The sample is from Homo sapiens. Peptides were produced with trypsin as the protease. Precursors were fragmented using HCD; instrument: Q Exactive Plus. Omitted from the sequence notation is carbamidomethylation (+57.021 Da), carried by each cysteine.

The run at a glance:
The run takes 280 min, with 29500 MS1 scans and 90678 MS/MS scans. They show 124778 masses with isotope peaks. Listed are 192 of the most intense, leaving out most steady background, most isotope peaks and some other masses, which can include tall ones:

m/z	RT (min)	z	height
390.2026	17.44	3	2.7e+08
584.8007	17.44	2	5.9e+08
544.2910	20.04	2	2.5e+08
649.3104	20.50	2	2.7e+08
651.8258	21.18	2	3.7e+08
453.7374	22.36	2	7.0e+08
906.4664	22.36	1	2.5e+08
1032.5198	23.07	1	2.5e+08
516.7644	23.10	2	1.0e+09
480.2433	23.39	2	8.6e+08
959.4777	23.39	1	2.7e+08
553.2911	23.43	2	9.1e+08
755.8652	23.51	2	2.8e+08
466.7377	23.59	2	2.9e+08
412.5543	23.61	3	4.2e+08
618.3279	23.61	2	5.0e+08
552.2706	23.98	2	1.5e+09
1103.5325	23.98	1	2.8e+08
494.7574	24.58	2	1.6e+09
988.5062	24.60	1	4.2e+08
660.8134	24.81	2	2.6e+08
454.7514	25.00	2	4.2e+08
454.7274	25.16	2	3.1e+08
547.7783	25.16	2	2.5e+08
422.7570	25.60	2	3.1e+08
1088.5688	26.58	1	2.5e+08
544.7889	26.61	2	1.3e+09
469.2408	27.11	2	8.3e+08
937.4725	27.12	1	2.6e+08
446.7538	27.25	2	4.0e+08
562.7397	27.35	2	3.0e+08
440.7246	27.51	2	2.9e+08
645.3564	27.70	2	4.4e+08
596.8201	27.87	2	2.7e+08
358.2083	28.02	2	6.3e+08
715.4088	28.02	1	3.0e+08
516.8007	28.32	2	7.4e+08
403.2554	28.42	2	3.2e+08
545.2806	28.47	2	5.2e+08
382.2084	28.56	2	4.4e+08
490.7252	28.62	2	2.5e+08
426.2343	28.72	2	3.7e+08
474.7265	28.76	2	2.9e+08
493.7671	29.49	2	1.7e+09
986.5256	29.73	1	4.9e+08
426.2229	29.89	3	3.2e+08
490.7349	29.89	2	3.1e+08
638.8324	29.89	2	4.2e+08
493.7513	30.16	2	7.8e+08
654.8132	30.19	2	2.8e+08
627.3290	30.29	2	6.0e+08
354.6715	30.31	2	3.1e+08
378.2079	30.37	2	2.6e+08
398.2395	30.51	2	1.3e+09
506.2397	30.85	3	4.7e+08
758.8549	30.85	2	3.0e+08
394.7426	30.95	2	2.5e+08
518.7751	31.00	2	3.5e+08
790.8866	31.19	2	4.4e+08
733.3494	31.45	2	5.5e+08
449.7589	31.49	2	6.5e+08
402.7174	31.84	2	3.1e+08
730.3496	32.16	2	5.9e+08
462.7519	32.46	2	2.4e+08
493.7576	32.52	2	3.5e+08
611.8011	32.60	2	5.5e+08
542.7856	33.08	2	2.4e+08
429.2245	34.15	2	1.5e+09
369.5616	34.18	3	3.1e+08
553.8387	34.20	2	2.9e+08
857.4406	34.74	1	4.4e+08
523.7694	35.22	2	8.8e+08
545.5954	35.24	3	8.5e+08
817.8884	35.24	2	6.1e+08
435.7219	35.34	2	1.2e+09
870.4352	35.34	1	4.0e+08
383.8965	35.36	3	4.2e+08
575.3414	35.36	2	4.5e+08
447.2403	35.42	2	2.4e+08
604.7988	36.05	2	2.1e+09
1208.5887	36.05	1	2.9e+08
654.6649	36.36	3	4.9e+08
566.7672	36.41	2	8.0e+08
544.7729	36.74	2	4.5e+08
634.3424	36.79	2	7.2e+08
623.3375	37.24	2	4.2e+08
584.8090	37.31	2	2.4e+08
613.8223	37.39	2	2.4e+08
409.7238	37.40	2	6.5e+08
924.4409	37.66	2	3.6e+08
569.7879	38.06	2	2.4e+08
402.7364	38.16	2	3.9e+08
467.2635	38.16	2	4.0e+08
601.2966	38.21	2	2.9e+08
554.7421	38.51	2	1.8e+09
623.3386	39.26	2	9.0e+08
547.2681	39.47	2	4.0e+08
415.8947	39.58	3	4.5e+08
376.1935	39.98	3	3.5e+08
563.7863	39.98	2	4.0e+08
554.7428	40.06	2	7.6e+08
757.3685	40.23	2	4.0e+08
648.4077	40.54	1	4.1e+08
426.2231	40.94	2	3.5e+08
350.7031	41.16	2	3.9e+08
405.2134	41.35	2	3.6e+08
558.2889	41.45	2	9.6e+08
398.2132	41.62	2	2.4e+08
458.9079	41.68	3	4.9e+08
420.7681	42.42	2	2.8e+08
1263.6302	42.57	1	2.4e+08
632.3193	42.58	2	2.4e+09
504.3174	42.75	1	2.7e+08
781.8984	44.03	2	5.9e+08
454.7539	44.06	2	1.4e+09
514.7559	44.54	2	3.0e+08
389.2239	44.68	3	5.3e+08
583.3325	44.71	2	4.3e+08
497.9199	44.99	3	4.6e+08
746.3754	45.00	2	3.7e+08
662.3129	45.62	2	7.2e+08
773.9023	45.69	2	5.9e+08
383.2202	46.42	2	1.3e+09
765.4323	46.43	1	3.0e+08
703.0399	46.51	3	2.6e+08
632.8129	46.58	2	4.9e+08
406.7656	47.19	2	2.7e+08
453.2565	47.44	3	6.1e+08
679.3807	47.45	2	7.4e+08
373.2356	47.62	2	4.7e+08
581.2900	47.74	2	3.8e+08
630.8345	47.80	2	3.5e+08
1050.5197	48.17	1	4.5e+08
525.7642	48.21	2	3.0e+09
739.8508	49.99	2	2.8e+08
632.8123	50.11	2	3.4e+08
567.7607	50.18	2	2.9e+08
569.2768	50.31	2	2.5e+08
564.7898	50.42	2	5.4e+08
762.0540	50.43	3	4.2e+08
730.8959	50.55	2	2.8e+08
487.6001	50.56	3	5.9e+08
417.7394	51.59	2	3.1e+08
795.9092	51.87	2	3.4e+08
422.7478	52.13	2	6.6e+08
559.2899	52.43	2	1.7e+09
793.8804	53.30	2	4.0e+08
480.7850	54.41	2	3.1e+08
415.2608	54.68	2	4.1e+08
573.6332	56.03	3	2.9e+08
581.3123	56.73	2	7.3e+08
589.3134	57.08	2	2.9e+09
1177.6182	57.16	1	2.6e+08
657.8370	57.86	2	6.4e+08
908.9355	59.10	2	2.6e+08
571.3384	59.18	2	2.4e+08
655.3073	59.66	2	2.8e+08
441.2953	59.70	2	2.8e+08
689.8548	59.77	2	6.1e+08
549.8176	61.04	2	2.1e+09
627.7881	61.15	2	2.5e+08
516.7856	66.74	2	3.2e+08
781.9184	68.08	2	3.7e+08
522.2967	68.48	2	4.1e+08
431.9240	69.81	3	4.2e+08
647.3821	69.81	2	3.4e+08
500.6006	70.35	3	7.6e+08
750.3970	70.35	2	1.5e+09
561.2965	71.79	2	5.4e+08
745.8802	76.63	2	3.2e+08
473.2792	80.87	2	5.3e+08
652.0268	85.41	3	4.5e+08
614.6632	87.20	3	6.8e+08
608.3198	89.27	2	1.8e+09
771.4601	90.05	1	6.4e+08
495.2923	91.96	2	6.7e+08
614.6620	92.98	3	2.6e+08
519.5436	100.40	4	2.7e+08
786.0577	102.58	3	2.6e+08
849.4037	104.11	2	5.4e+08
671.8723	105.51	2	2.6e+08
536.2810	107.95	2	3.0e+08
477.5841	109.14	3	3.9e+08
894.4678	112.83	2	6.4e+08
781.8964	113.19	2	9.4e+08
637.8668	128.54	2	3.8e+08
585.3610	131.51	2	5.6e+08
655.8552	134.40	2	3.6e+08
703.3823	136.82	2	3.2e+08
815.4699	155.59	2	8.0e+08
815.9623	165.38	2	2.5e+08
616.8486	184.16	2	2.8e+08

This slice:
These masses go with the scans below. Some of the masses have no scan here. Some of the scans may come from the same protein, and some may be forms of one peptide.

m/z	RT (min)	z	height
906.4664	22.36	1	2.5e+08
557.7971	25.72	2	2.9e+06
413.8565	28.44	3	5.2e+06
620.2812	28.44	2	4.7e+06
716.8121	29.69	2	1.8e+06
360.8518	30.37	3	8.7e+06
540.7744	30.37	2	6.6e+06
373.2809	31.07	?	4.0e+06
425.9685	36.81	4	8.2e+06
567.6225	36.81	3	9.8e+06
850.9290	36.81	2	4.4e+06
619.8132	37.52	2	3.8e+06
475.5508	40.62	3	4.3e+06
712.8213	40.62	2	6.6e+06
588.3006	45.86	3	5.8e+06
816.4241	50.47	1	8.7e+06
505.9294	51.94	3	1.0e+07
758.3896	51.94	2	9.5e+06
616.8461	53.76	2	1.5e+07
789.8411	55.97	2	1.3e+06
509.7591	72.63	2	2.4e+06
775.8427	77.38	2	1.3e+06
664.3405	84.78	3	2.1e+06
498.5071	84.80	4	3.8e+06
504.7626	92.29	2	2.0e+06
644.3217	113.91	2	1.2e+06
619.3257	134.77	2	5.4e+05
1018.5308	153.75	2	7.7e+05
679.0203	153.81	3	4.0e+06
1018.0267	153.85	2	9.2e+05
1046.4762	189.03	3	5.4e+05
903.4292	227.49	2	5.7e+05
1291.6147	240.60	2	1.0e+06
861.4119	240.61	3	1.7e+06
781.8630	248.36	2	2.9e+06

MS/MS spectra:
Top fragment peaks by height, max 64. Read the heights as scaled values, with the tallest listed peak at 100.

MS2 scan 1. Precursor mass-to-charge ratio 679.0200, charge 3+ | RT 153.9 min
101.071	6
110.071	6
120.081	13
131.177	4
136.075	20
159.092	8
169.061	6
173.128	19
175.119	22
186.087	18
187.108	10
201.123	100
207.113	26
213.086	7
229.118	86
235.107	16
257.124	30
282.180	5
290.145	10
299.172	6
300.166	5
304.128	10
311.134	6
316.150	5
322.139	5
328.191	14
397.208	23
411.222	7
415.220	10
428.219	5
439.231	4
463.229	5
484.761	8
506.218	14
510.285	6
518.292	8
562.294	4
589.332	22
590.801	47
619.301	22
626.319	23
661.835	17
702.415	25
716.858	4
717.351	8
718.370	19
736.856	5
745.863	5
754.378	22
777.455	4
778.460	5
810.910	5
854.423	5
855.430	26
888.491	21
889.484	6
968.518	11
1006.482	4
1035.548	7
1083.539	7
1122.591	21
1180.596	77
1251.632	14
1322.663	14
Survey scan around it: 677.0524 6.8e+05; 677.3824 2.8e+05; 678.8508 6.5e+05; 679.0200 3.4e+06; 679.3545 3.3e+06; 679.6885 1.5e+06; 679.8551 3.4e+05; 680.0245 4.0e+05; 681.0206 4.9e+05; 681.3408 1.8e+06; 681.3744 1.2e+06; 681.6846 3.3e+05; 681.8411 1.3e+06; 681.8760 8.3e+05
Rank 1: DLVSLGQAAPDLHVLSEDR (confidence 99%)
Protein: F-box only protein 32 (FBXO32, Q969P5)
Matched peaks: 201.12 -> a2 | 229.12 -> b2 | 1180.60 -> y10 | 590.80 -> y10++ | 257.12 -> int(GQA) | 855.43 -> y7 | 397.21 -> b4-H2O | 626.32 -> y11++ | 754.38 -> y14++ | 175.12 -> y1 | 619.30 -> y5 | 718.37 -> y6 | 186.09 -> int(GQ) | 661.84 -> y12++ | 1251.63 -> y11 | 506.22 -> y4 | 1322.66 -> y12 | 968.52 -> y8 | 415.22 -> b4 | 290.15 -> y2 | 187.11 -> int(VS) | 717.35 -> y13-NH3++ | 484.76 -> y8++ | 213.09 -> int(PD) | 1083.54 -> y9 | 299.17 -> int(LGQ) | 110.07 -> imm. H | 101.07 -> imm. Q | 428.22 -> y7++ | 463.23 -> int(PDLH) | 810.91 -> y15++ | 745.86 -> y14-NH3++ | 562.29 -> int(PDLHV) | 716.86 -> y13-H2O++

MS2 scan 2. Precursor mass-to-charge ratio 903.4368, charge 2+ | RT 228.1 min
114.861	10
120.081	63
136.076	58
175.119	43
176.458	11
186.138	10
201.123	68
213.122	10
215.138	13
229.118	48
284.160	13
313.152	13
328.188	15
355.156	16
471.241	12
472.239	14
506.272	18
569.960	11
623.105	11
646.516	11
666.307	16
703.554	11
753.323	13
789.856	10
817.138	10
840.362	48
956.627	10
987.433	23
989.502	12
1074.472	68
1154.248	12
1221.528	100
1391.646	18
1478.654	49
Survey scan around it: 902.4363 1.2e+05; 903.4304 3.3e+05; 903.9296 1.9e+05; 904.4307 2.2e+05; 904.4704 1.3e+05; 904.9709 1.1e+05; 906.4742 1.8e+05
Rank 1: DLVSGLFSFSSCPFSR (confidence 90%)
Protein: Ectonucleoside triphosphate diphosphohydrolase 2 (ENTPD2, Q9Y5L3)
Matched peaks: 1221.53 -> y10 | 1074.47 -> y9 | 201.12 -> a2 | 120.08 -> imm. F | 1478.65 -> y13 | 229.12 -> b2 | 840.36 -> y7 | 175.12 -> y1 | 987.43 -> y8 | 1391.65 -> y12 | 506.27 -> y4 | 666.31 -> y5 | 328.19 -> b3 | 472.24 -> b5 | 753.32 -> y6

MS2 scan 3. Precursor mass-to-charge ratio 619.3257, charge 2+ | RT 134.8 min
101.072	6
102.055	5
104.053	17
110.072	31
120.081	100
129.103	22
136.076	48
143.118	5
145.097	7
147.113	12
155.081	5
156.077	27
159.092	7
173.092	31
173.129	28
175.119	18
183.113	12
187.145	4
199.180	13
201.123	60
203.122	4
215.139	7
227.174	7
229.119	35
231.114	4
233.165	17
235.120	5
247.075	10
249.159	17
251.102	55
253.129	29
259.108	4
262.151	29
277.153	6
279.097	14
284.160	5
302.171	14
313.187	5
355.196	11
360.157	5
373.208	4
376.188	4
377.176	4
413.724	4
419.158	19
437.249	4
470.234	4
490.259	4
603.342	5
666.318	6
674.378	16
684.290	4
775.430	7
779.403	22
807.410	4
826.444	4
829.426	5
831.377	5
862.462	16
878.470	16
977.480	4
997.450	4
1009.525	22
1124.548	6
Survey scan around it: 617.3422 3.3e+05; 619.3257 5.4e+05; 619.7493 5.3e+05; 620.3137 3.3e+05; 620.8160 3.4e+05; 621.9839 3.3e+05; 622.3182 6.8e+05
Rank 1: LDFSTAILDSR (confidence 99%)
Protein: F-box only protein 32 (FBXO32, Q969P5)
Matched peaks: 120.08 -> imm. F | 201.12 -> a2 | 229.12 -> b2 | 262.15 -> y2 | 1009.53 -> y9 | 175.12 -> y1 | 862.46 -> y8 | 674.38 -> y6 | 302.17 -> y5++ | 775.43 -> y7 | 1124.55 -> y10 | 603.34 -> y5 | 360.16 -> y3-NH3 | 376.19 -> b3 | 373.21 -> int(STAI) | 490.26 -> y4 | 377.18 -> y3

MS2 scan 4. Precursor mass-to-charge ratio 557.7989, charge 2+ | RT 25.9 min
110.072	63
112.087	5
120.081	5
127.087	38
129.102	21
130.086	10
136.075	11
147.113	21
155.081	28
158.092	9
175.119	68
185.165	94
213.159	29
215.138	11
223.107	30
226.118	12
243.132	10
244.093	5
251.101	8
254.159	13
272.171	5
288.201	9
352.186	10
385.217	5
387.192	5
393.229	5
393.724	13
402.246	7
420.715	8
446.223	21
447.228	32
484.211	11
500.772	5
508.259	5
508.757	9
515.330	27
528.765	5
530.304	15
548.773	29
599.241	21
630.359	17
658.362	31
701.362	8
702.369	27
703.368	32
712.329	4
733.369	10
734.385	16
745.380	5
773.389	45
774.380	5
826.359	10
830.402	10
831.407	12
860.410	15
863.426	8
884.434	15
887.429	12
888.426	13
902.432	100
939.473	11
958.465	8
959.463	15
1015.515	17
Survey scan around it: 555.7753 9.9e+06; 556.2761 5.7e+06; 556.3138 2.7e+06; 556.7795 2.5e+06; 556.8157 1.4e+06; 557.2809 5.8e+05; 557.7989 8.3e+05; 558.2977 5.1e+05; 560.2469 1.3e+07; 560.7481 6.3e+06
Rank 1: VLEDQQNIR (confidence 99%)
Protein: F-box only protein 32 (FBXO32, Q969P5)
Matched peaks: 902.43 -> y7 | 185.17 -> a2 | 175.12 -> y1 | 773.39 -> y6 | 658.36 -> y5 | 213.16 -> b2 | 1015.52 -> y8 | 530.30 -> y4 | 158.09 -> y1-NH3 | 288.20 -> y2 | 402.25 -> y3 | 112.09 -> imm. R-NH3 | 508.26 -> y8++ | 385.22 -> y3-NH3

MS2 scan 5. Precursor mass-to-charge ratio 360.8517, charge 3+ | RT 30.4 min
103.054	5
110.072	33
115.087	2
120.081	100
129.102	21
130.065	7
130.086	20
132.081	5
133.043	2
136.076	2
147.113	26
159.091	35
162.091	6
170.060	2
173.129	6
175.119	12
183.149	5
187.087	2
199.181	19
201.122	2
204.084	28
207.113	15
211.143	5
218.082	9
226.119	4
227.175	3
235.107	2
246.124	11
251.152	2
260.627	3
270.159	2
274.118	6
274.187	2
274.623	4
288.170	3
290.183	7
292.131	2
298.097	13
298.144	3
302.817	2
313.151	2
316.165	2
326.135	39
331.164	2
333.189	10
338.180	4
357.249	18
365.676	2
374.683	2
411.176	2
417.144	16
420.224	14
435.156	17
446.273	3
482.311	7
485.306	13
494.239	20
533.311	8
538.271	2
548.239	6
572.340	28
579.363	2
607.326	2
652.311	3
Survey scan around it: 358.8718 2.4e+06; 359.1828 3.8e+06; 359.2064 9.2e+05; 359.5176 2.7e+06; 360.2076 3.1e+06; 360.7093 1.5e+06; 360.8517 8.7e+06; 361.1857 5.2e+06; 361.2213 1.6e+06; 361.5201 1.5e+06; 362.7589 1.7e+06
Rank 1: HCHILSWK (confidence 99%)
Protein: F-box only protein 32 (FBXO32, Q969P5)
Matched peaks: 159.09 -> imm. W | 110.07 -> imm. H | 147.11 -> y1 | 129.10 -> y1-H2O | 130.09 -> y1-NH3 | 435.16 -> b3 | 417.14 -> b3-H2O | 420.22 -> y3 | 298.10 -> b2 | 333.19 -> y2 | 218.08 -> b3++ | 533.31 -> y4 | 548.24 -> b4 | 274.62 -> b4++ | 365.68 -> b6-H2O++ | 316.17 -> y2-NH3 | 374.68 -> b6++ | 133.04 -> imm. C(cam) | 331.16 -> b5++

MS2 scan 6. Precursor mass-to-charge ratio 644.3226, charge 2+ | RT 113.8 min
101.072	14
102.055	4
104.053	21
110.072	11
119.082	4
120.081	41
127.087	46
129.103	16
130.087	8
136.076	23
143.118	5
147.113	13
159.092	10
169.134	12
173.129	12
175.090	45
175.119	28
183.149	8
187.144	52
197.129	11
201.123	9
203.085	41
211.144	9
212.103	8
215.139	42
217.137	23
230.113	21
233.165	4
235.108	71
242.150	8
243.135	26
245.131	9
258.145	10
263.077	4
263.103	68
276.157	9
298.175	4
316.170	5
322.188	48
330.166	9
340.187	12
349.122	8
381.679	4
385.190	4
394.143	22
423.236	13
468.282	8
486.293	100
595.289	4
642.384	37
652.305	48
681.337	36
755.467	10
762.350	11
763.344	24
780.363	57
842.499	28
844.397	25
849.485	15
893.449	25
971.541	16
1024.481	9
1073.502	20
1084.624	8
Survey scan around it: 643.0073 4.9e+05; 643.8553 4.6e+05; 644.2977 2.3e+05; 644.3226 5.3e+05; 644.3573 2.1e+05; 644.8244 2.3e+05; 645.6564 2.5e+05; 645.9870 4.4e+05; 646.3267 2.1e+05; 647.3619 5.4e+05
Rank 1: TLTQYPFDFR (confidence 99%)
Protein: Ectonucleoside triphosphate diphosphohydrolase 2 (ENTPD2, Q9Y5L3)
Matched peaks: 187.14 -> a2 | 322.19 -> y2 | 215.14 -> b2 | 120.08 -> imm. F | 681.34 -> y5 | 175.12 -> y1 | 844.40 -> y6 | 136.08 -> imm. Y | 1073.50 -> y8 | 101.07 -> imm. Q | 197.13 -> b2-H2O | 298.18 -> b3-H2O

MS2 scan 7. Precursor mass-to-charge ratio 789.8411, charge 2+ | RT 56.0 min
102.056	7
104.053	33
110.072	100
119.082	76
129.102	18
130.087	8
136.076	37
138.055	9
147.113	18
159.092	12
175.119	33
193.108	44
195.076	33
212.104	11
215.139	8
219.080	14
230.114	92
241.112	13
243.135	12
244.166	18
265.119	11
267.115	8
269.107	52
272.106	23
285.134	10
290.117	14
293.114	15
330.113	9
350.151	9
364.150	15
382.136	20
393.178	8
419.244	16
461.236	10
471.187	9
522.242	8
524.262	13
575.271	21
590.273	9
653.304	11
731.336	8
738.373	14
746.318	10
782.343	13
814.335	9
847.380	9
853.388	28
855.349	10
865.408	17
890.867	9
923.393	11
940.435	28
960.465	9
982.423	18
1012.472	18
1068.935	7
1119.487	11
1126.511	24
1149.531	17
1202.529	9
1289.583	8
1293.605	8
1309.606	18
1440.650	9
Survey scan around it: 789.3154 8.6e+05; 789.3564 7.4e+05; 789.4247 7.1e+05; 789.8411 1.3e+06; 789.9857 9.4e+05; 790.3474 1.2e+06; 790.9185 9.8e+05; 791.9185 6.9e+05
Rank 1: GTMYWSDWGNHPK (confidence 99%)
Protein: Prolow-density lipoprotein receptor-related protein 1 (LRP1, Q07954)
Matched peaks: 110.07 -> imm. H | 136.08 -> imm. Y | 104.05 -> imm. M | 940.44 -> y8 | 853.39 -> y7 | 1126.51 -> y9 | 272.11 -> b3-H2O | 244.17 -> y2 | 129.10 -> y1-H2O | 147.11 -> y1 | 738.37 -> y6 | 290.12 -> b3 | 159.09 -> imm. W | 923.39 -> y8-NH3 | 130.09 -> y1-NH3 | 1289.58 -> y10

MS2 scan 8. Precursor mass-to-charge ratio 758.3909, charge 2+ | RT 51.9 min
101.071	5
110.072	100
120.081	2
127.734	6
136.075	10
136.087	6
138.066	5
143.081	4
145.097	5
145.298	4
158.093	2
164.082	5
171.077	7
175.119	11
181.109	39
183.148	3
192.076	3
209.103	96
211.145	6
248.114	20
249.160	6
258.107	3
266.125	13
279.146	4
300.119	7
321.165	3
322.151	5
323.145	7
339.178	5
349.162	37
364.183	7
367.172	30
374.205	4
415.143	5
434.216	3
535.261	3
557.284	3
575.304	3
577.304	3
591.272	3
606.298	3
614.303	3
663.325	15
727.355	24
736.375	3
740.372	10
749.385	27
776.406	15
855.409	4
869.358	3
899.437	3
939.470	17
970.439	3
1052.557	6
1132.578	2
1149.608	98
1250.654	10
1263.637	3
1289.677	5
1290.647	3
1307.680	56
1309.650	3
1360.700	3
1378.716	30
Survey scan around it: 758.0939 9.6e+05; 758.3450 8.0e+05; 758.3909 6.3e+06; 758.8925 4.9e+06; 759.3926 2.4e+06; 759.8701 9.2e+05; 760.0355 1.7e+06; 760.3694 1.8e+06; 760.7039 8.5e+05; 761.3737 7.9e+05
Rank 1: HAGTPLYLGATAGMR (confidence 99%)
Protein: Ectonucleoside triphosphate diphosphohydrolase 2 (ENTPD2, Q9Y5L3)
Matched peaks: 110.07 -> imm. H | 1149.61 -> y11 | 209.10 -> b2 | 1307.68 -> y13 | 181.11 -> a2 | 349.16 -> b4-H2O | 367.17 -> b4 | 1378.72 -> y14 | 749.39 -> precursor-H2O++ | 248.11 -> b3-H2O | 939.47 -> y9 | 776.41 -> y8 | 663.33 -> y7 | 266.13 -> b3 | 175.12 -> y1 | 136.08 -> imm. Y | 740.37 -> b7 | 1250.65 -> y12 | 211.15 -> int(PL) | 1052.56 -> y10 | 339.18 -> a4 | 1289.68 -> y13-H2O | 374.21 -> int(PLY) | 577.30 -> b6 | 1290.65 -> y13-NH3 | 535.26 -> y5 | 434.22 -> y4 | 575.30 -> y11++ | 183.15 -> int(PL-CO) | 1360.70 -> y14-H2O | 606.30 -> y6 | 158.09 -> y1-NH3 | 1132.58 -> y11-NH3

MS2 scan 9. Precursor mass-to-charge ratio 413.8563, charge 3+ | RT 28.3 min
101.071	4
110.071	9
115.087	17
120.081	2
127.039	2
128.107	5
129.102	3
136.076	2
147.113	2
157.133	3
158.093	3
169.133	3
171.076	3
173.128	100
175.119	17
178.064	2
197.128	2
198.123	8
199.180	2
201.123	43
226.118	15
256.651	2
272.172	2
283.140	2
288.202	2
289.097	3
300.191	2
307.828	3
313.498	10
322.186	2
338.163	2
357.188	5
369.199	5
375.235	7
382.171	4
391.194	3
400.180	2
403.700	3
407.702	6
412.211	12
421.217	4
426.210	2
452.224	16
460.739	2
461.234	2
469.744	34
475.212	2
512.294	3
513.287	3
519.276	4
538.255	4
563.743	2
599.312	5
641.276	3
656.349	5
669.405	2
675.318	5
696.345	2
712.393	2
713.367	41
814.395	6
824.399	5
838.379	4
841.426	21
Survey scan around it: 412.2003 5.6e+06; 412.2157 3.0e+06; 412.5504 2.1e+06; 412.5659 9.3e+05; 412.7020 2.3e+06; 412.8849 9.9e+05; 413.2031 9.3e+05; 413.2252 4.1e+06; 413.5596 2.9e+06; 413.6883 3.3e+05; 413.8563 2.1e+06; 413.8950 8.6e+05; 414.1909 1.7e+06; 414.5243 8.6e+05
Rank 1: LCQYHFSER (confidence 90%)
Protein: F-box only protein 32 (FBXO32, Q969P5)
Matched peaks: 175.12 -> y1 | 110.07 -> imm. H | 675.32 -> y5 | 538.26 -> y4 | 838.38 -> y6 | 101.07 -> imm. Q | 391.19 -> y3 | 158.09 -> y1-NH3 | 136.08 -> imm. Y | 563.74 -> y8++ | 120.08 -> imm. F | 338.16 -> y5++ | 475.21 -> y7-NH3++
Probably mixed in: SIVPQGGSHSLR [z=3] - 201.12 -> b2 | 288.20 -> y2 | 300.19 -> b3 | 375.24 -> y3 | 512.29 -> y4 | 656.35 -> y6 | 713.37 -> y7 | 841.43 -> y8

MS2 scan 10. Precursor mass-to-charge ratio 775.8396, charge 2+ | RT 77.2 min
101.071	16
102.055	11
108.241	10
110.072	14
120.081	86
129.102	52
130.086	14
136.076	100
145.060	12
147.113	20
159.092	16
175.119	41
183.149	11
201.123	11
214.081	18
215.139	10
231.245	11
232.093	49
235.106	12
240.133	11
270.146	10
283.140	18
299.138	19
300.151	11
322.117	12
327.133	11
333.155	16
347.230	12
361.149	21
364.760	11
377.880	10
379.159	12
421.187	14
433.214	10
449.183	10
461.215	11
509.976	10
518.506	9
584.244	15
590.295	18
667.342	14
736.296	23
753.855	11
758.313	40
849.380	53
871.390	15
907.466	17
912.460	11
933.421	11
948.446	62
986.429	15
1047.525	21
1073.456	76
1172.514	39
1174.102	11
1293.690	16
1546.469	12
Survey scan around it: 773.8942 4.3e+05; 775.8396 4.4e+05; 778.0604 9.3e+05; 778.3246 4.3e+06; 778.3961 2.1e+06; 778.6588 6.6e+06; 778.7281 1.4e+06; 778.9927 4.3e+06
Rank 1: SGSFVSDLSSYCNK (confidence 99%)
Protein: F-box only protein 32 (FBXO32, Q969P5)
Matched peaks: 136.08 -> imm. Y | 120.08 -> imm. F | 1073.46 -> y9 | 129.10 -> y1-H2O | 232.09 -> b3 | 758.31 -> y6 | 1172.51 -> y10 | 361.15 -> b4-H2O | 147.11 -> y1 | 214.08 -> b3-H2O | 584.24 -> y4 | 871.39 -> y7 | 986.43 -> y8 | 421.19 -> y3 | 130.09 -> y1-NH3 | 145.06 -> b2 | 379.16 -> b4 | 235.11 -> int(SF) | 201.12 -> int(LS)

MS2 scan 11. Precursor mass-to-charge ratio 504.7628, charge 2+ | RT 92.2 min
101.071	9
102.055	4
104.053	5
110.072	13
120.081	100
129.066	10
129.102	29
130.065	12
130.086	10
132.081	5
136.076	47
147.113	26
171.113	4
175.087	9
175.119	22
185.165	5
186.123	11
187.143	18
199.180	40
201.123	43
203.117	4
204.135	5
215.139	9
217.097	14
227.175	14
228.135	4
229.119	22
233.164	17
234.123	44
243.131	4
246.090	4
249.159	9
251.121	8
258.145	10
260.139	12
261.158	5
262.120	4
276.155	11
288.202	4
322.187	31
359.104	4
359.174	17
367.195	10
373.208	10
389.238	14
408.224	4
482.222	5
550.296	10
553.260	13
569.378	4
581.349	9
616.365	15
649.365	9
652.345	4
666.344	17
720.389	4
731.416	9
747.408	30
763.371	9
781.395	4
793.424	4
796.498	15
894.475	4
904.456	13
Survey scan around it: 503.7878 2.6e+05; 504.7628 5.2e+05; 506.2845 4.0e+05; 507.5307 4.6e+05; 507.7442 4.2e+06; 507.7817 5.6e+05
Rank 1: NFMNILEK (confidence 99%)
Protein: F-box only protein 32 (FBXO32, Q969P5)
Matched peaks: 120.08 -> imm. F | 234.12 -> a2 | 747.41 -> y6 | 129.10 -> y1-H2O | 147.11 -> y1 | 359.17 -> int(MNI) | 616.37 -> y5 | 389.24 -> y3 | 276.16 -> y2 | 258.15 -> y2-H2O | 130.09 -> y1-NH3 | 104.05 -> imm. M | 894.48 -> y7 | 262.12 -> b2 | 102.06 -> imm. E

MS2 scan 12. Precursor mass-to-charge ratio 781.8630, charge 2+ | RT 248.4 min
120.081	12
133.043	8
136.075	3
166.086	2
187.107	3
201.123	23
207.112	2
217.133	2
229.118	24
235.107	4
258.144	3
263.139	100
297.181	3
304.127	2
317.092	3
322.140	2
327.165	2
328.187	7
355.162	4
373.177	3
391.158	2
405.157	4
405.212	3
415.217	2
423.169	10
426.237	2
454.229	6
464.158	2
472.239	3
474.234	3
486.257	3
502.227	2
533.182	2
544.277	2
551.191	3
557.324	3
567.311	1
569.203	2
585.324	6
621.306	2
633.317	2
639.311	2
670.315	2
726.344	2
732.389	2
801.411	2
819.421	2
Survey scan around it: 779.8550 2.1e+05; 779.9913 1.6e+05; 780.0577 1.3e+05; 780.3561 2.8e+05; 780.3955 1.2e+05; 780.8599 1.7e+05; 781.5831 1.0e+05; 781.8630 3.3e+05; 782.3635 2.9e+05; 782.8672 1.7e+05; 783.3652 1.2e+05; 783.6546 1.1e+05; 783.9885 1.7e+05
Against scan 2, this peptide measures about 243.15 Da lighter. Recurring here: scan 2's b2, b3 and b5. Shifted by that mass: scan 2's y5 to 423.17 (y3 here).
Rank 1: DLVSGLFSFSSCPF (confidence 99%)
Protein: Ectonucleoside triphosphate diphosphohydrolase 2 (ENTPD2, Q9Y5L3)
Matched peaks: 263.14 -> y2 | 229.12 -> b2 | 201.12 -> a2 | 120.08 -> imm. F | 423.17 -> y3 | 133.04 -> imm. C(cam) | 328.19 -> b3 | 585.32 -> b6 | 454.23 -> b5-H2O | 235.11 -> int(FS) | 405.16 -> y3-H2O | 472.24 -> b5 | 258.14 -> int(SGL) | 187.11 -> int(VS) | 405.21 -> int(SGLF) | 732.39 -> b7 | 207.11 -> int(FS-CO) | 801.41 -> b8-H2O | 304.13 -> int(SFS-H2O) | 415.22 -> b4 | 166.09 -> y1 | 322.14 -> int(SFS) | 819.42 -> b8 | 567.31 -> b6-H2O

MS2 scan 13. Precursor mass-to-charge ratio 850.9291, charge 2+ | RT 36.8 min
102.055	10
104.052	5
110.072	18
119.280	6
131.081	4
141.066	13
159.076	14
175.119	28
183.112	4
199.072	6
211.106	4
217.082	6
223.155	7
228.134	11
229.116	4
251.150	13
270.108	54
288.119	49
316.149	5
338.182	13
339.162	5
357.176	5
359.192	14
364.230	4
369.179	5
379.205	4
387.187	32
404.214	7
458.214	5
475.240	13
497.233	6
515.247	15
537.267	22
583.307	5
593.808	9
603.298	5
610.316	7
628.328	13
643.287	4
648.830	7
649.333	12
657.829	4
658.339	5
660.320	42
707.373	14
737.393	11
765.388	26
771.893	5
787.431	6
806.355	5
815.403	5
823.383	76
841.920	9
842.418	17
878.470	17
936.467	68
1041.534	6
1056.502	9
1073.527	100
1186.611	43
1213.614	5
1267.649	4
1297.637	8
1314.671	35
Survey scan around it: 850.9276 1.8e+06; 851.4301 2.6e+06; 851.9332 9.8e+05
Rank 1: ASEVQLHLYGQHYR (confidence 99%)
Protein: Ectonucleoside triphosphate diphosphohydrolase 2 (ENTPD2, Q9Y5L3)
Matched peaks: 1073.53 -> y8 | 823.38 -> y6 | 936.47 -> y7 | 270.11 -> b3-H2O | 288.12 -> b3 | 1186.61 -> y9 | 660.32 -> y5 | 1314.67 -> y10 | 387.19 -> b4 | 175.12 -> y1 | 765.39 -> b7 | 537.27 -> y8++ | 110.07 -> imm. H | 842.42 -> precursor-NH3++ | 878.47 -> b8 | 515.25 -> b5 | 159.08 -> b2 | 707.37 -> y11++ | 359.19 -> a4 | 338.18 -> y2 | 475.24 -> y3 | 251.15 -> int(LH) | 141.07 -> b2-H2O | 628.33 -> b6 | 228.13 -> int(VQ) | 737.39 -> a7 | 102.06 -> imm. E | 593.81 -> y9++ | 1056.50 -> y8-NH3 | 841.92 -> precursor-H2O++ | 1297.64 -> y10-NH3 | 223.16 -> int(LH-CO) | 610.32 -> b6-H2O | 1041.53 -> b9 | 497.23 -> b5-H2O | 199.07 -> int(SE-H2O) | 217.08 -> int(SE) | 357.18 -> int(EVQ) | 316.15 -> int(SEV) | 815.40 -> y13++ | 458.21 -> y3-NH3 | 603.30 -> y4 | 806.36 -> y6-NH3 | 369.18 -> b4-H2O | 771.89 -> y12++ | 229.12 -> int(EV) | 211.11 -> int(EV-H2O) | 131.08 -> a2 | 643.29 -> y5-NH3

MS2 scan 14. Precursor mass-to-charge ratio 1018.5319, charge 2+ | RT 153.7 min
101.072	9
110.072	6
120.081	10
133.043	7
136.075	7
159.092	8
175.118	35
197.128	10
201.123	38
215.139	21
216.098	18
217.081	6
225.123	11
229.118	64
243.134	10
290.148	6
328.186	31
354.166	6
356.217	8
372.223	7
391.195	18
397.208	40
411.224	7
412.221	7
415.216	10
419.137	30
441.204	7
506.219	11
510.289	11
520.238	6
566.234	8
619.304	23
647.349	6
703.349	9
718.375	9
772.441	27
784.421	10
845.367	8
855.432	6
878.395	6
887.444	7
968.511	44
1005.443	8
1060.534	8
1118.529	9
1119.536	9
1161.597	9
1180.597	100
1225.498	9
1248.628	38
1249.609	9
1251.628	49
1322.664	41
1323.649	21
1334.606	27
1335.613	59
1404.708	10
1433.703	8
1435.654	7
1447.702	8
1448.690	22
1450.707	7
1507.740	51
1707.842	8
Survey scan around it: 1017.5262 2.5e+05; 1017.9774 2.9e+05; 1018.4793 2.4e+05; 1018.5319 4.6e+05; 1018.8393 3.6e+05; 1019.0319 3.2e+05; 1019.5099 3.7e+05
Rank 1: DLVSLGQAAPDLHVLSEDR as its M+1 isotope (confidence 99%)
Protein: F-box only protein 32 (FBXO32, Q969P5)
Matched peaks: 1180.60 -> y10 | 229.12 -> b2 | 1507.74 -> y14 | 1251.63 -> y11 | 968.51 -> y8 | 1322.66 -> y12 | 397.21 -> b4-H2O | 201.12 -> a2 | 175.12 -> y1 | 328.19 -> b3 | 619.30 -> y5 | 510.29 -> b5-H2O | 506.22 -> y4 | 415.22 -> b4 | 784.42 -> b8 | 101.07 -> imm. Q | 718.38 -> y6 | 1707.84 -> y16 | 1433.70 -> y13-NH3 | 1450.71 -> y13 | 855.43 -> y7 | 290.15 -> y2 | 110.07 -> imm. H | 217.08 -> int(SE)

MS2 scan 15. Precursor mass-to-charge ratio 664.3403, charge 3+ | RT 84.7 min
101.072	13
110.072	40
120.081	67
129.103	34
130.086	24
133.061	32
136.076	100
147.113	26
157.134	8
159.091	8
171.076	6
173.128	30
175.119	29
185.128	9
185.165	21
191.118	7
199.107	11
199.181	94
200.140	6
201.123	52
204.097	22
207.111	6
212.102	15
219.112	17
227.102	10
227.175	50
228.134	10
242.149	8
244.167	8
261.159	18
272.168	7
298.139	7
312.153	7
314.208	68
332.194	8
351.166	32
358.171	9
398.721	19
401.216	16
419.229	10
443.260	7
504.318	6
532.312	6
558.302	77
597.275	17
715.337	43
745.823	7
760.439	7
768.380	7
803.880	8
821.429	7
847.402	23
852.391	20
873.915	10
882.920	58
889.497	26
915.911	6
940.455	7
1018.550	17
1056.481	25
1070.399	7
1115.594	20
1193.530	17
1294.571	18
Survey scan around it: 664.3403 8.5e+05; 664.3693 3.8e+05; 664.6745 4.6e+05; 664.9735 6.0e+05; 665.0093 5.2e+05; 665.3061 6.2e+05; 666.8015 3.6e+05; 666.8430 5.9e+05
Rank 1: LLASALQTHGFHPCWPR (confidence 99%)
Protein: Ectonucleoside triphosphate diphosphohydrolase 2 (ENTPD2, Q9Y5L3)
Matched peaks: 199.18 -> a2 | 120.08 -> imm. F | 882.92 -> y15++ | 227.18 -> b2 | 715.34 -> y5 | 110.07 -> imm. H | 175.12 -> y1 | 1056.48 -> y8 | 847.40 -> y14++ | 852.39 -> y6 | 1294.57 -> y10 | 1193.53 -> y9 | 597.28 -> y9++ | 101.07 -> imm. Q | 873.92 -> y15-H2O++ | 358.17 -> y5++ | 803.88 -> y13++ | 159.09 -> imm. W | 272.17 -> y2

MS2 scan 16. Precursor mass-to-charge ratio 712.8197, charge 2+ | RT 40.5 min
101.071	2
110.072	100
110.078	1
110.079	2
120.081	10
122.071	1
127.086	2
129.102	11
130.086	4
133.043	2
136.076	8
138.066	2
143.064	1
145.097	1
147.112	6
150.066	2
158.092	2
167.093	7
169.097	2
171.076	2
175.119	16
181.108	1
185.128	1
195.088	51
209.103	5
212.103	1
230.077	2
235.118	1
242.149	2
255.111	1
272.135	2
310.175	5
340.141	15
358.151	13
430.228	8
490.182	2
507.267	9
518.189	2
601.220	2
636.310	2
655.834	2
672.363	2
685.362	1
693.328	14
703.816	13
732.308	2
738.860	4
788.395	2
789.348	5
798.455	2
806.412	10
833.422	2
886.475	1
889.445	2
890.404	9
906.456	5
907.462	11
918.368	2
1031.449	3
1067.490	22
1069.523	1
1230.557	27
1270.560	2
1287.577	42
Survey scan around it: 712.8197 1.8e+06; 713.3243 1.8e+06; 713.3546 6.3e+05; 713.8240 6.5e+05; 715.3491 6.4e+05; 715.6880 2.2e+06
Rank 1: HGYCTLGEAFNR (confidence 99%)
Protein: F-box only protein 32 (FBXO32, Q969P5) (or a close relative)
Matched peaks: 110.07 -> imm. H | 195.09 -> b2 | 1287.58 -> y11 | 1230.56 -> y10 | 1067.49 -> y9 | 175.12 -> y1 | 340.14 -> b3-H2O | 693.33 -> y6 | 358.15 -> b3 | 703.82 -> precursor-H2O++ | 907.46 -> y8 | 806.41 -> y7 | 120.08 -> imm. F | 507.27 -> y4 | 136.08 -> imm. Y | 167.09 -> a2 | 889.45 -> y8-H2O | 918.37 -> b8 | 158.09 -> y1-NH3 | 272.14 -> y2-NH3 | 601.22 -> b5-H2O | 732.31 -> b6 | 133.04 -> imm. C(cam) | 1270.56 -> y11-NH3 | 636.31 -> y5

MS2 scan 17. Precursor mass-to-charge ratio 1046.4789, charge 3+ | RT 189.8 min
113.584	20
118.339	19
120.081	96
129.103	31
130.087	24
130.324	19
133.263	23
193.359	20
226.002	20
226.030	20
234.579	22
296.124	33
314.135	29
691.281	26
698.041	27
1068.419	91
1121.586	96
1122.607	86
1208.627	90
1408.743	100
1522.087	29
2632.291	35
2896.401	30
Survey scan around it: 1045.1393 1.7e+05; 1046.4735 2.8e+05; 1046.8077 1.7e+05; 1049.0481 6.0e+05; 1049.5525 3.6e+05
Rank 1: GTDHPCTANNPESCSVSLSPQDFINLFK as its M+2 isotope (confidence 60%) or something unlisted (confidence 40%)
Protein: F-box only protein 32 (FBXO32, Q969P5), if the peptide is right
Matched peaks: 1408.74 -> y12 | 120.08 -> imm. F | 1121.59 -> y9 | 1068.42 -> b10 | 1208.63 -> y10 | 296.12 -> int(PES-H2O) | 129.10 -> y1-H2O | 314.14 -> int(PES) | 691.28 -> b13++ | 130.09 -> y1-NH3

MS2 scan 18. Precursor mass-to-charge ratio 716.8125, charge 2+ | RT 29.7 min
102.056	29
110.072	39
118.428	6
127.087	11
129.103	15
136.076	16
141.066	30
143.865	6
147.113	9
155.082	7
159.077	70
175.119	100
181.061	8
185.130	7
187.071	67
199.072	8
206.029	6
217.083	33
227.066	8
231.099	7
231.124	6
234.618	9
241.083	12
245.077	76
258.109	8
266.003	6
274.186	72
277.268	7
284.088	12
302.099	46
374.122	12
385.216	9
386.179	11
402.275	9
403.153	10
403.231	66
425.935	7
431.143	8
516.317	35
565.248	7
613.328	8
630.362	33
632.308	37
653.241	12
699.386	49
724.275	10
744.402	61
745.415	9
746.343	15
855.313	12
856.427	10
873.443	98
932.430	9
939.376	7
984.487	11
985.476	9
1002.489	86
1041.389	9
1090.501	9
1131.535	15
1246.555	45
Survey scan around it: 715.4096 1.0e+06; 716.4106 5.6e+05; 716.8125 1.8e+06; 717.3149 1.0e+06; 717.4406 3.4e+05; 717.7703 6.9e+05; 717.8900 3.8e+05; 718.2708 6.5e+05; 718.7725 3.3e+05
Rank 1: GEDEEENNLEVR (confidence 99%)
Protein: Dolichyl-diphosphooligosaccharide--protein glycosyltransferase subunit 1 (RPN1, P04843)
Matched peaks: 175.12 -> y1 | 873.44 -> y7 | 1002.49 -> y8 | 245.08 -> int(ED) | 274.19 -> y2 | 159.08 -> a2 | 187.07 -> b2 | 403.23 -> y3 | 744.40 -> y6 | 302.10 -> b3 | 1246.56 -> y10 | 516.32 -> y4 | 630.36 -> y5 | 217.08 -> int(ED-CO) | 102.06 -> imm. E | 1131.54 -> y9 | 284.09 -> b3-H2O | 374.12 -> int(EDE) | 984.49 -> y8-H2O | 856.43 -> y7-NH3 | 385.22 -> y3-H2O | 227.07 -> int(ED-H2O) | 613.33 -> y5-NH3 | 431.14 -> b4
Probably mixed in: ETYGEMADCCAK [z=2] - 147.11 -> y1 | 231.10 -> b2 | 653.24 -> y5 | 724.28 -> y6 | 855.31 -> y7 | 1041.39 -> y9

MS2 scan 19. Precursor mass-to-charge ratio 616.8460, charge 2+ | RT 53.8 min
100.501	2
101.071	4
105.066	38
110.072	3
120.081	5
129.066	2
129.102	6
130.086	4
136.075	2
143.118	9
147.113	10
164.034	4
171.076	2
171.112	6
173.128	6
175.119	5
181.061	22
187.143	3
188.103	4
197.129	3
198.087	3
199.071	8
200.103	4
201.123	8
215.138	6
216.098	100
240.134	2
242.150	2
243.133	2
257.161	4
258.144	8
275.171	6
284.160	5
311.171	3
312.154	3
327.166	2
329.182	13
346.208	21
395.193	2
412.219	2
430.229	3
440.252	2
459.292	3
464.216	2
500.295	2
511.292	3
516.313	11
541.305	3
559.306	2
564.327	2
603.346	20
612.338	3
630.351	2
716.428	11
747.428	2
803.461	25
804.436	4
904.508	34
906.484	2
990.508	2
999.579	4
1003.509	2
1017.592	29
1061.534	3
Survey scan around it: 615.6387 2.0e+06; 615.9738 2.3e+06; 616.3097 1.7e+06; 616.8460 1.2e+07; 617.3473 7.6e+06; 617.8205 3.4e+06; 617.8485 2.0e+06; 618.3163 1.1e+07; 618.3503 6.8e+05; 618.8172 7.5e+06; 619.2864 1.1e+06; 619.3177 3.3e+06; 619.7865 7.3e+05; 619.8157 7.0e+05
Rank 1: SQLTSLSGIAQK (confidence 99%)
Protein: F-box only protein 32 (FBXO32, Q969P5)
Matched peaks: 216.10 -> b2 | 904.51 -> y9 | 1017.59 -> y10 | 803.46 -> y8 | 346.21 -> y3 | 603.35 -> y6 | 329.18 -> b3 | 716.43 -> y7 | 516.31 -> y5 | 147.11 -> y1 | 143.12 -> int(GI-CO) | 258.14 -> y2-NH3 | 199.07 -> b2-NH3 | 201.12 -> int(SL) | 275.17 -> y2 | 215.14 -> int(LT) | 171.11 -> int(GI) | 129.10 -> y1-H2O | 173.13 -> int(SL-CO) | 130.09 -> y1-NH3 | 200.10 -> int(AQ) | 257.16 -> y2-H2O | 188.10 -> a2 | 999.58 -> y10-H2O | 101.07 -> imm. Q | 312.15 -> b3-NH3 | 311.17 -> b3-H2O | 198.09 -> b2-H2O | 187.14 -> int(LT-CO) | 459.29 -> y4 | 197.13 -> int(LT-H2O) | 430.23 -> b4 | 612.34 -> b6-H2O | 242.15 -> int(QL) | 564.33 -> y11-H2O++ | 500.30 -> y10-H2O++ | 630.35 -> b6 | 412.22 -> b4-H2O

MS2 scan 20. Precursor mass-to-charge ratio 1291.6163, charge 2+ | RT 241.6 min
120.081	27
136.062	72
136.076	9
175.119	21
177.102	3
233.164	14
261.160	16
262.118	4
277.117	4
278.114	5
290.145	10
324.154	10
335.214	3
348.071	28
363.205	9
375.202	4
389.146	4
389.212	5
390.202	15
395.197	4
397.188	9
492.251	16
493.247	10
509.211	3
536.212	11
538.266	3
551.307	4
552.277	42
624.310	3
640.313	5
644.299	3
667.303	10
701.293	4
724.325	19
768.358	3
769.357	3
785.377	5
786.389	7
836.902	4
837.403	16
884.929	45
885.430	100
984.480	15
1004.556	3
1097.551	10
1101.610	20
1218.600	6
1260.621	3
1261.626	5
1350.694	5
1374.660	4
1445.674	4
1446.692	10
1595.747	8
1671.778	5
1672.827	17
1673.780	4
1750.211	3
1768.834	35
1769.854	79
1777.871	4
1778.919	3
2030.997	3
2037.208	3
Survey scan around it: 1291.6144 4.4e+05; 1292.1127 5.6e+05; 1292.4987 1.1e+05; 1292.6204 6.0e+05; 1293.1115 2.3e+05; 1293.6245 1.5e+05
Rank 1: LFEYGGFPPEANYLFLGDYVDR (confidence 99%)
Protein: Serine/threonine-protein phosphatase PP1-beta catalytic subunit (PPP1CB, P62140)
Matched peaks: 884.93 -> y15++ | 552.28 -> y4 | 1768.83 -> y15 | 120.08 -> imm. F | 175.12 -> y1 | 724.33 -> y6 | 261.16 -> b2 | 837.40 -> y7 | 984.48 -> y8 | 390.20 -> b3 | 233.16 -> a2 | 667.30 -> b6 | 1097.55 -> y9 | 324.15 -> int(PPE) | 290.15 -> y2 | 136.08 -> imm. Y | 1261.63 -> y10 isotope | 278.11 -> int(YGG) | 389.21 -> y3 | 1671.78 -> y14 | 1374.66 -> y11 | 262.12 -> int(GGF) | 1260.62 -> y10 | 538.27 -> int(NYLF)

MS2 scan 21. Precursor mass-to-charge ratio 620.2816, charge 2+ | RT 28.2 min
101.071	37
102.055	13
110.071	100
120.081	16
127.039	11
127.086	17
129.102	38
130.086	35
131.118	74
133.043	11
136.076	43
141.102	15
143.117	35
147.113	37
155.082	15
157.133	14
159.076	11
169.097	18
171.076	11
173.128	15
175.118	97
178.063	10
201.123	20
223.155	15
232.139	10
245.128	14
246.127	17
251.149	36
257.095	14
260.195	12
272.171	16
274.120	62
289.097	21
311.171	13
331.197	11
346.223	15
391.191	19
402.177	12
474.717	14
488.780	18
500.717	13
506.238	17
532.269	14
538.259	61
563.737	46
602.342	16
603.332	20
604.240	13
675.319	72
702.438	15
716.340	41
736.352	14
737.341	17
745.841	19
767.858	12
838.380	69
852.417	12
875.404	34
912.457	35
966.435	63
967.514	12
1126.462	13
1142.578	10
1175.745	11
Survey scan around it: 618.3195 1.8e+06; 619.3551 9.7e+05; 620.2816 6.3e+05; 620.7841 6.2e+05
Same neutral mass as scan 9, in a different charge state and at about the same time. Recurring here: scan 9's y1, y3, y4, y5, y6 and y8++.
Rank 1: LCQYHFSER (confidence 99%)
Protein: F-box only protein 32 (FBXO32, Q969P5)
Matched peaks: 110.07 -> imm. H | 175.12 -> y1 | 675.32 -> y5 | 838.38 -> y6 | 966.44 -> y7 | 274.12 -> b2 | 538.26 -> y4 | 563.74 -> y8++ | 136.08 -> imm. Y | 101.07 -> imm. Q | 289.10 -> int(CQ) | 391.19 -> y3 | 246.13 -> a2 | 120.08 -> imm. F | 474.72 -> y7-H2O++ | 1126.46 -> y8 | 102.06 -> imm. E | 402.18 -> b3 | 133.04 -> imm. C(cam)

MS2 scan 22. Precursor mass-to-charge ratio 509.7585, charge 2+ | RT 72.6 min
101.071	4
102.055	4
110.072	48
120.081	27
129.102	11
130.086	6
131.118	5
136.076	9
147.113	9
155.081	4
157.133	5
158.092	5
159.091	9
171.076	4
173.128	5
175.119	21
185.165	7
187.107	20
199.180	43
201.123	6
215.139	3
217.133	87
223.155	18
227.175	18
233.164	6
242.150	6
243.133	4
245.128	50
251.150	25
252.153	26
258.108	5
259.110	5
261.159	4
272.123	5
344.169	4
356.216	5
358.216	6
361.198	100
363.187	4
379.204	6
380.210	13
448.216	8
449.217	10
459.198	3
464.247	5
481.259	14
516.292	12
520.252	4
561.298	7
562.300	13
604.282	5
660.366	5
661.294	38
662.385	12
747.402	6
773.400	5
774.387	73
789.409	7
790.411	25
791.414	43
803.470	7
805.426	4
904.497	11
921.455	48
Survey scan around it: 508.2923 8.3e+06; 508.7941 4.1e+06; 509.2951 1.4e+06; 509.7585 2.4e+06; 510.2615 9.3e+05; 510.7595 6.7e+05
Rank 1: PFLGQDWR (confidence 99%)
Protein: F-box only protein 32 (FBXO32, Q969P5) (or a close relative)
Matched peaks: 361.20 -> y2 | 217.13 -> a2 | 774.39 -> y6 | 245.13 -> b2 | 921.46 -> y7 | 120.08 -> imm. F | 175.12 -> y1 | 159.09 -> imm. W | 358.22 -> b3 | 233.16 -> int(FL-CO) | 158.09 -> y1-NH3 | 604.28 -> y4 | 344.17 -> y2-NH3 | 101.07 -> imm. Q | 261.16 -> int(FL) | 459.20 -> y3-NH3
Probably mixed in: LLEVLSGER [z=2] - 227.18 -> b2 | 356.22 -> b3 | 448.22 -> y4 | 561.30 -> y5 | 660.37 -> y6 | 789.41 -> y7

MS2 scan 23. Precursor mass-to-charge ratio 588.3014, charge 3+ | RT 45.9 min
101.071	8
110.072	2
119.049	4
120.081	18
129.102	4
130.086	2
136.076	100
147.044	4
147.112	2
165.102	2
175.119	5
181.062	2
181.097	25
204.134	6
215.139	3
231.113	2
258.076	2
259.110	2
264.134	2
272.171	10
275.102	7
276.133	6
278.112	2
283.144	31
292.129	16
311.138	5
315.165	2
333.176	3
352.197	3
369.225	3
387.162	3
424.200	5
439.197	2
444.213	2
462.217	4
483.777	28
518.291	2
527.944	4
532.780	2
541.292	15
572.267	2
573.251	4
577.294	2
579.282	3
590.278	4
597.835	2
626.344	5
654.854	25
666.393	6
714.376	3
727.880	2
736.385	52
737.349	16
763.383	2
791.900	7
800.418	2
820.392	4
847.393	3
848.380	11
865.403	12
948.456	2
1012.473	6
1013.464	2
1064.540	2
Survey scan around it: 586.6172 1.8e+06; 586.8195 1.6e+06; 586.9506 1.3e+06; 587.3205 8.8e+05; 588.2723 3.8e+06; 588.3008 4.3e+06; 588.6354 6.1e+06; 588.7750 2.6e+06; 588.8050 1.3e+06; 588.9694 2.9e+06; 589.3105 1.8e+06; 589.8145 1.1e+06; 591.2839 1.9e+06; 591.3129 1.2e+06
Rank 1: YQYGGLN[Deamidated]SGRPVTPPR (confidence 99%)
Protein: Serine/threonine-protein phosphatase PP1-beta catalytic subunit (PPP1CB, P62140)
Matched peaks: 136.08 -> imm. Y | 736.39 -> y14++ | 483.78 -> y9++ | 654.85 -> y13++ | 292.13 -> b2 | 541.29 -> y10++ | 272.17 -> y2 | 101.07 -> imm. Q | 791.90 -> y15-NH3++ | 275.10 -> b2-NH3 | 666.39 -> y6 | 626.34 -> y12++ | 175.12 -> y1 | 369.23 -> y3 | 352.20 -> y3-NH3 | 264.13 -> a2 | 597.84 -> y11++ | 800.42 -> y15++ | 532.78 -> y10-NH3++ | 278.11 -> int(YGG) | 727.88 -> y14-NH3++ | 1064.54 -> y10-NH3

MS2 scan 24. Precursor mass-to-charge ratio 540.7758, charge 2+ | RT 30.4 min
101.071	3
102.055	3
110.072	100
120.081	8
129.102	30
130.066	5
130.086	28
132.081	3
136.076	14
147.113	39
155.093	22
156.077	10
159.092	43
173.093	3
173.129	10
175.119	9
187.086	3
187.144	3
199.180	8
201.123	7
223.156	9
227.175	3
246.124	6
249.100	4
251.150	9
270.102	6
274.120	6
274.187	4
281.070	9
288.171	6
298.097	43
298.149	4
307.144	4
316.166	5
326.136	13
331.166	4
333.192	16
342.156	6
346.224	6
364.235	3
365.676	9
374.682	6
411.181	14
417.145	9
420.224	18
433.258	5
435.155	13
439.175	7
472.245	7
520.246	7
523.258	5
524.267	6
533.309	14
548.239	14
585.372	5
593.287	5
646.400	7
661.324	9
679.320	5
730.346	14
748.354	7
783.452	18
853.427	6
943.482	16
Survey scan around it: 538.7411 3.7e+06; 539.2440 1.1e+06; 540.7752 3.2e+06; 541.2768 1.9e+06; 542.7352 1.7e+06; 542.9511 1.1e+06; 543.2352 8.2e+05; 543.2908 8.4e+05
Same neutral mass as scan 5, at another charge and at about the same time. Shared peaks include that scan's b3, b4, b5++, b6++, y1, y2, y3 and y4.
Rank 1: HCHILSWK (confidence 99%)
Protein: F-box only protein 32 (FBXO32, Q969P5)
Matched peaks: 110.07 -> imm. H | 298.10 -> b2 | 159.09 -> imm. W | 147.11 -> y1 | 129.10 -> y1-H2O | 130.09 -> y1-NH3 | 420.22 -> y3 | 783.45 -> y6 | 333.19 -> y2 | 943.48 -> y7 | 730.35 -> b6-H2O | 533.31 -> y4 | 411.18 -> int(CHI) | 548.24 -> b4 | 435.16 -> b3 | 173.13 -> int(LS-CO) | 661.32 -> b5 | 417.15 -> b3-H2O | 251.15 -> int(HI) | 365.68 -> b6-H2O++ | 223.16 -> int(HI-CO) | 199.18 -> int(IL-CO) | 748.35 -> b6 | 201.12 -> int(LS) | 520.25 -> a4 | 472.25 -> y7++ | 246.12 -> int(SW-CO) | 374.68 -> b6++ | 274.12 -> int(SW) | 270.10 -> a2 | 524.27 -> int(CHIL) | 316.17 -> y2-NH3 | 331.17 -> b5++ | 227.18 -> int(IL) | 364.24 -> int(HIL)

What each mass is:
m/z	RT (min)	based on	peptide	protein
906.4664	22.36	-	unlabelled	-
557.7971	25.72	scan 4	VLEDQQNIR	FBXO32
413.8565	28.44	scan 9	LCQYHFSER	FBXO32
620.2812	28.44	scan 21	LCQYHFSER	FBXO32
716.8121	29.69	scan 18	GEDEEENNLEVR	RPN1
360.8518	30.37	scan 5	HCHILSWK	FBXO32
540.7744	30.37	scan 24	HCHILSWK	FBXO32
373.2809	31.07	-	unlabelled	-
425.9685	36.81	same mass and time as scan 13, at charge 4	ASEVQLHLYGQHYR	ENTPD2
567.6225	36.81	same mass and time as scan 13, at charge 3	ASEVQLHLYGQHYR	ENTPD2
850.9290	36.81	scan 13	ASEVQLHLYGQHYR	ENTPD2
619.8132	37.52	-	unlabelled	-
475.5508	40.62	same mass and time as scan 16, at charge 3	HGYCTLGEAFNR	FBXO32 (or a close relative)
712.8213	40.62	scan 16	HGYCTLGEAFNR	FBXO32 (or a close relative)
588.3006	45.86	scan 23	YQYGGLN[Deamidated]SGRPVTPPR	PPP1CB
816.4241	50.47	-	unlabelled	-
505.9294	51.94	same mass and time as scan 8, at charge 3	HAGTPLYLGATAGMR	ENTPD2
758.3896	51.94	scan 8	HAGTPLYLGATAGMR	ENTPD2
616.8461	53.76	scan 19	SQLTSLSGIAQK	FBXO32
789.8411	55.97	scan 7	GTMYWSDWGNHPK	LRP1
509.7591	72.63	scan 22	PFLGQDWR	FBXO32 (or a close relative)
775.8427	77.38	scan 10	SGSFVSDLSSYCNK	FBXO32
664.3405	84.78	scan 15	LLASALQTHGFHPCWPR	ENTPD2
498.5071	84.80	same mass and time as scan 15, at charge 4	LLASALQTHGFHPCWPR	ENTPD2
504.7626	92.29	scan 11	NFMNILEK	FBXO32
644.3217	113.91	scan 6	TLTQYPFDFR	ENTPD2
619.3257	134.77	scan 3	LDFSTAILDSR	FBXO32
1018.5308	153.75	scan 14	DLVSLGQAAPDLHVLSEDR as its M+1 isotope	FBXO32
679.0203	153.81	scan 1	DLVSLGQAAPDLHVLSEDR	FBXO32
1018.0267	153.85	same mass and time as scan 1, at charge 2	DLVSLGQAAPDLHVLSEDR	FBXO32
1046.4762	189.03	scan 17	GTDHPCTANNPESCSVSLSPQDFINLFK as its M+2 isotope (uncertain)	FBXO32, if the peptide is right
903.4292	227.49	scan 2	DLVSGLFSFSSCPFSR	ENTPD2
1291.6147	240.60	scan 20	LFEYGGFPPEANYLFLGDYVDR	PPP1CB
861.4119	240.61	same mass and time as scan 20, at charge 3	LFEYGGFPPEANYLFLGDYVDR	PPP1CB
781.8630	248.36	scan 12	DLVSGLFSFSSCPF	ENTPD2

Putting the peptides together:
- Scans 1, 3, 4, 5, 9, 10, 11, 14, 16, 19, 21, 22 and 24: 10 peptides of F-box only protein 32 (FBXO32, Q969P5). These scans cover residues 2-9, 30-43, 95-117, 132-151, 156-164, 245-263, 269-277 and 319-326 of its 355 residues. 2 of the peptides could also come from a close relative. Scan 17 may belong here too.
- Scans 2, 6, 8, 12, 13 and 15: 6 peptides of Ectonucleoside triphosphate diphosphohydrolase 2 (ENTPD2, Q9Y5L3). These scans cover residues 112-126, 146-155, 221-234, 252-268 and 312-327 of its 495 residues.
- Scans 20 and 23: 2 peptides of Serine/threonine-protein phosphatase PP1-beta catalytic subunit (PPP1CB, P62140). These scans cover residues 74-95 and 304-319 of its 327 residues.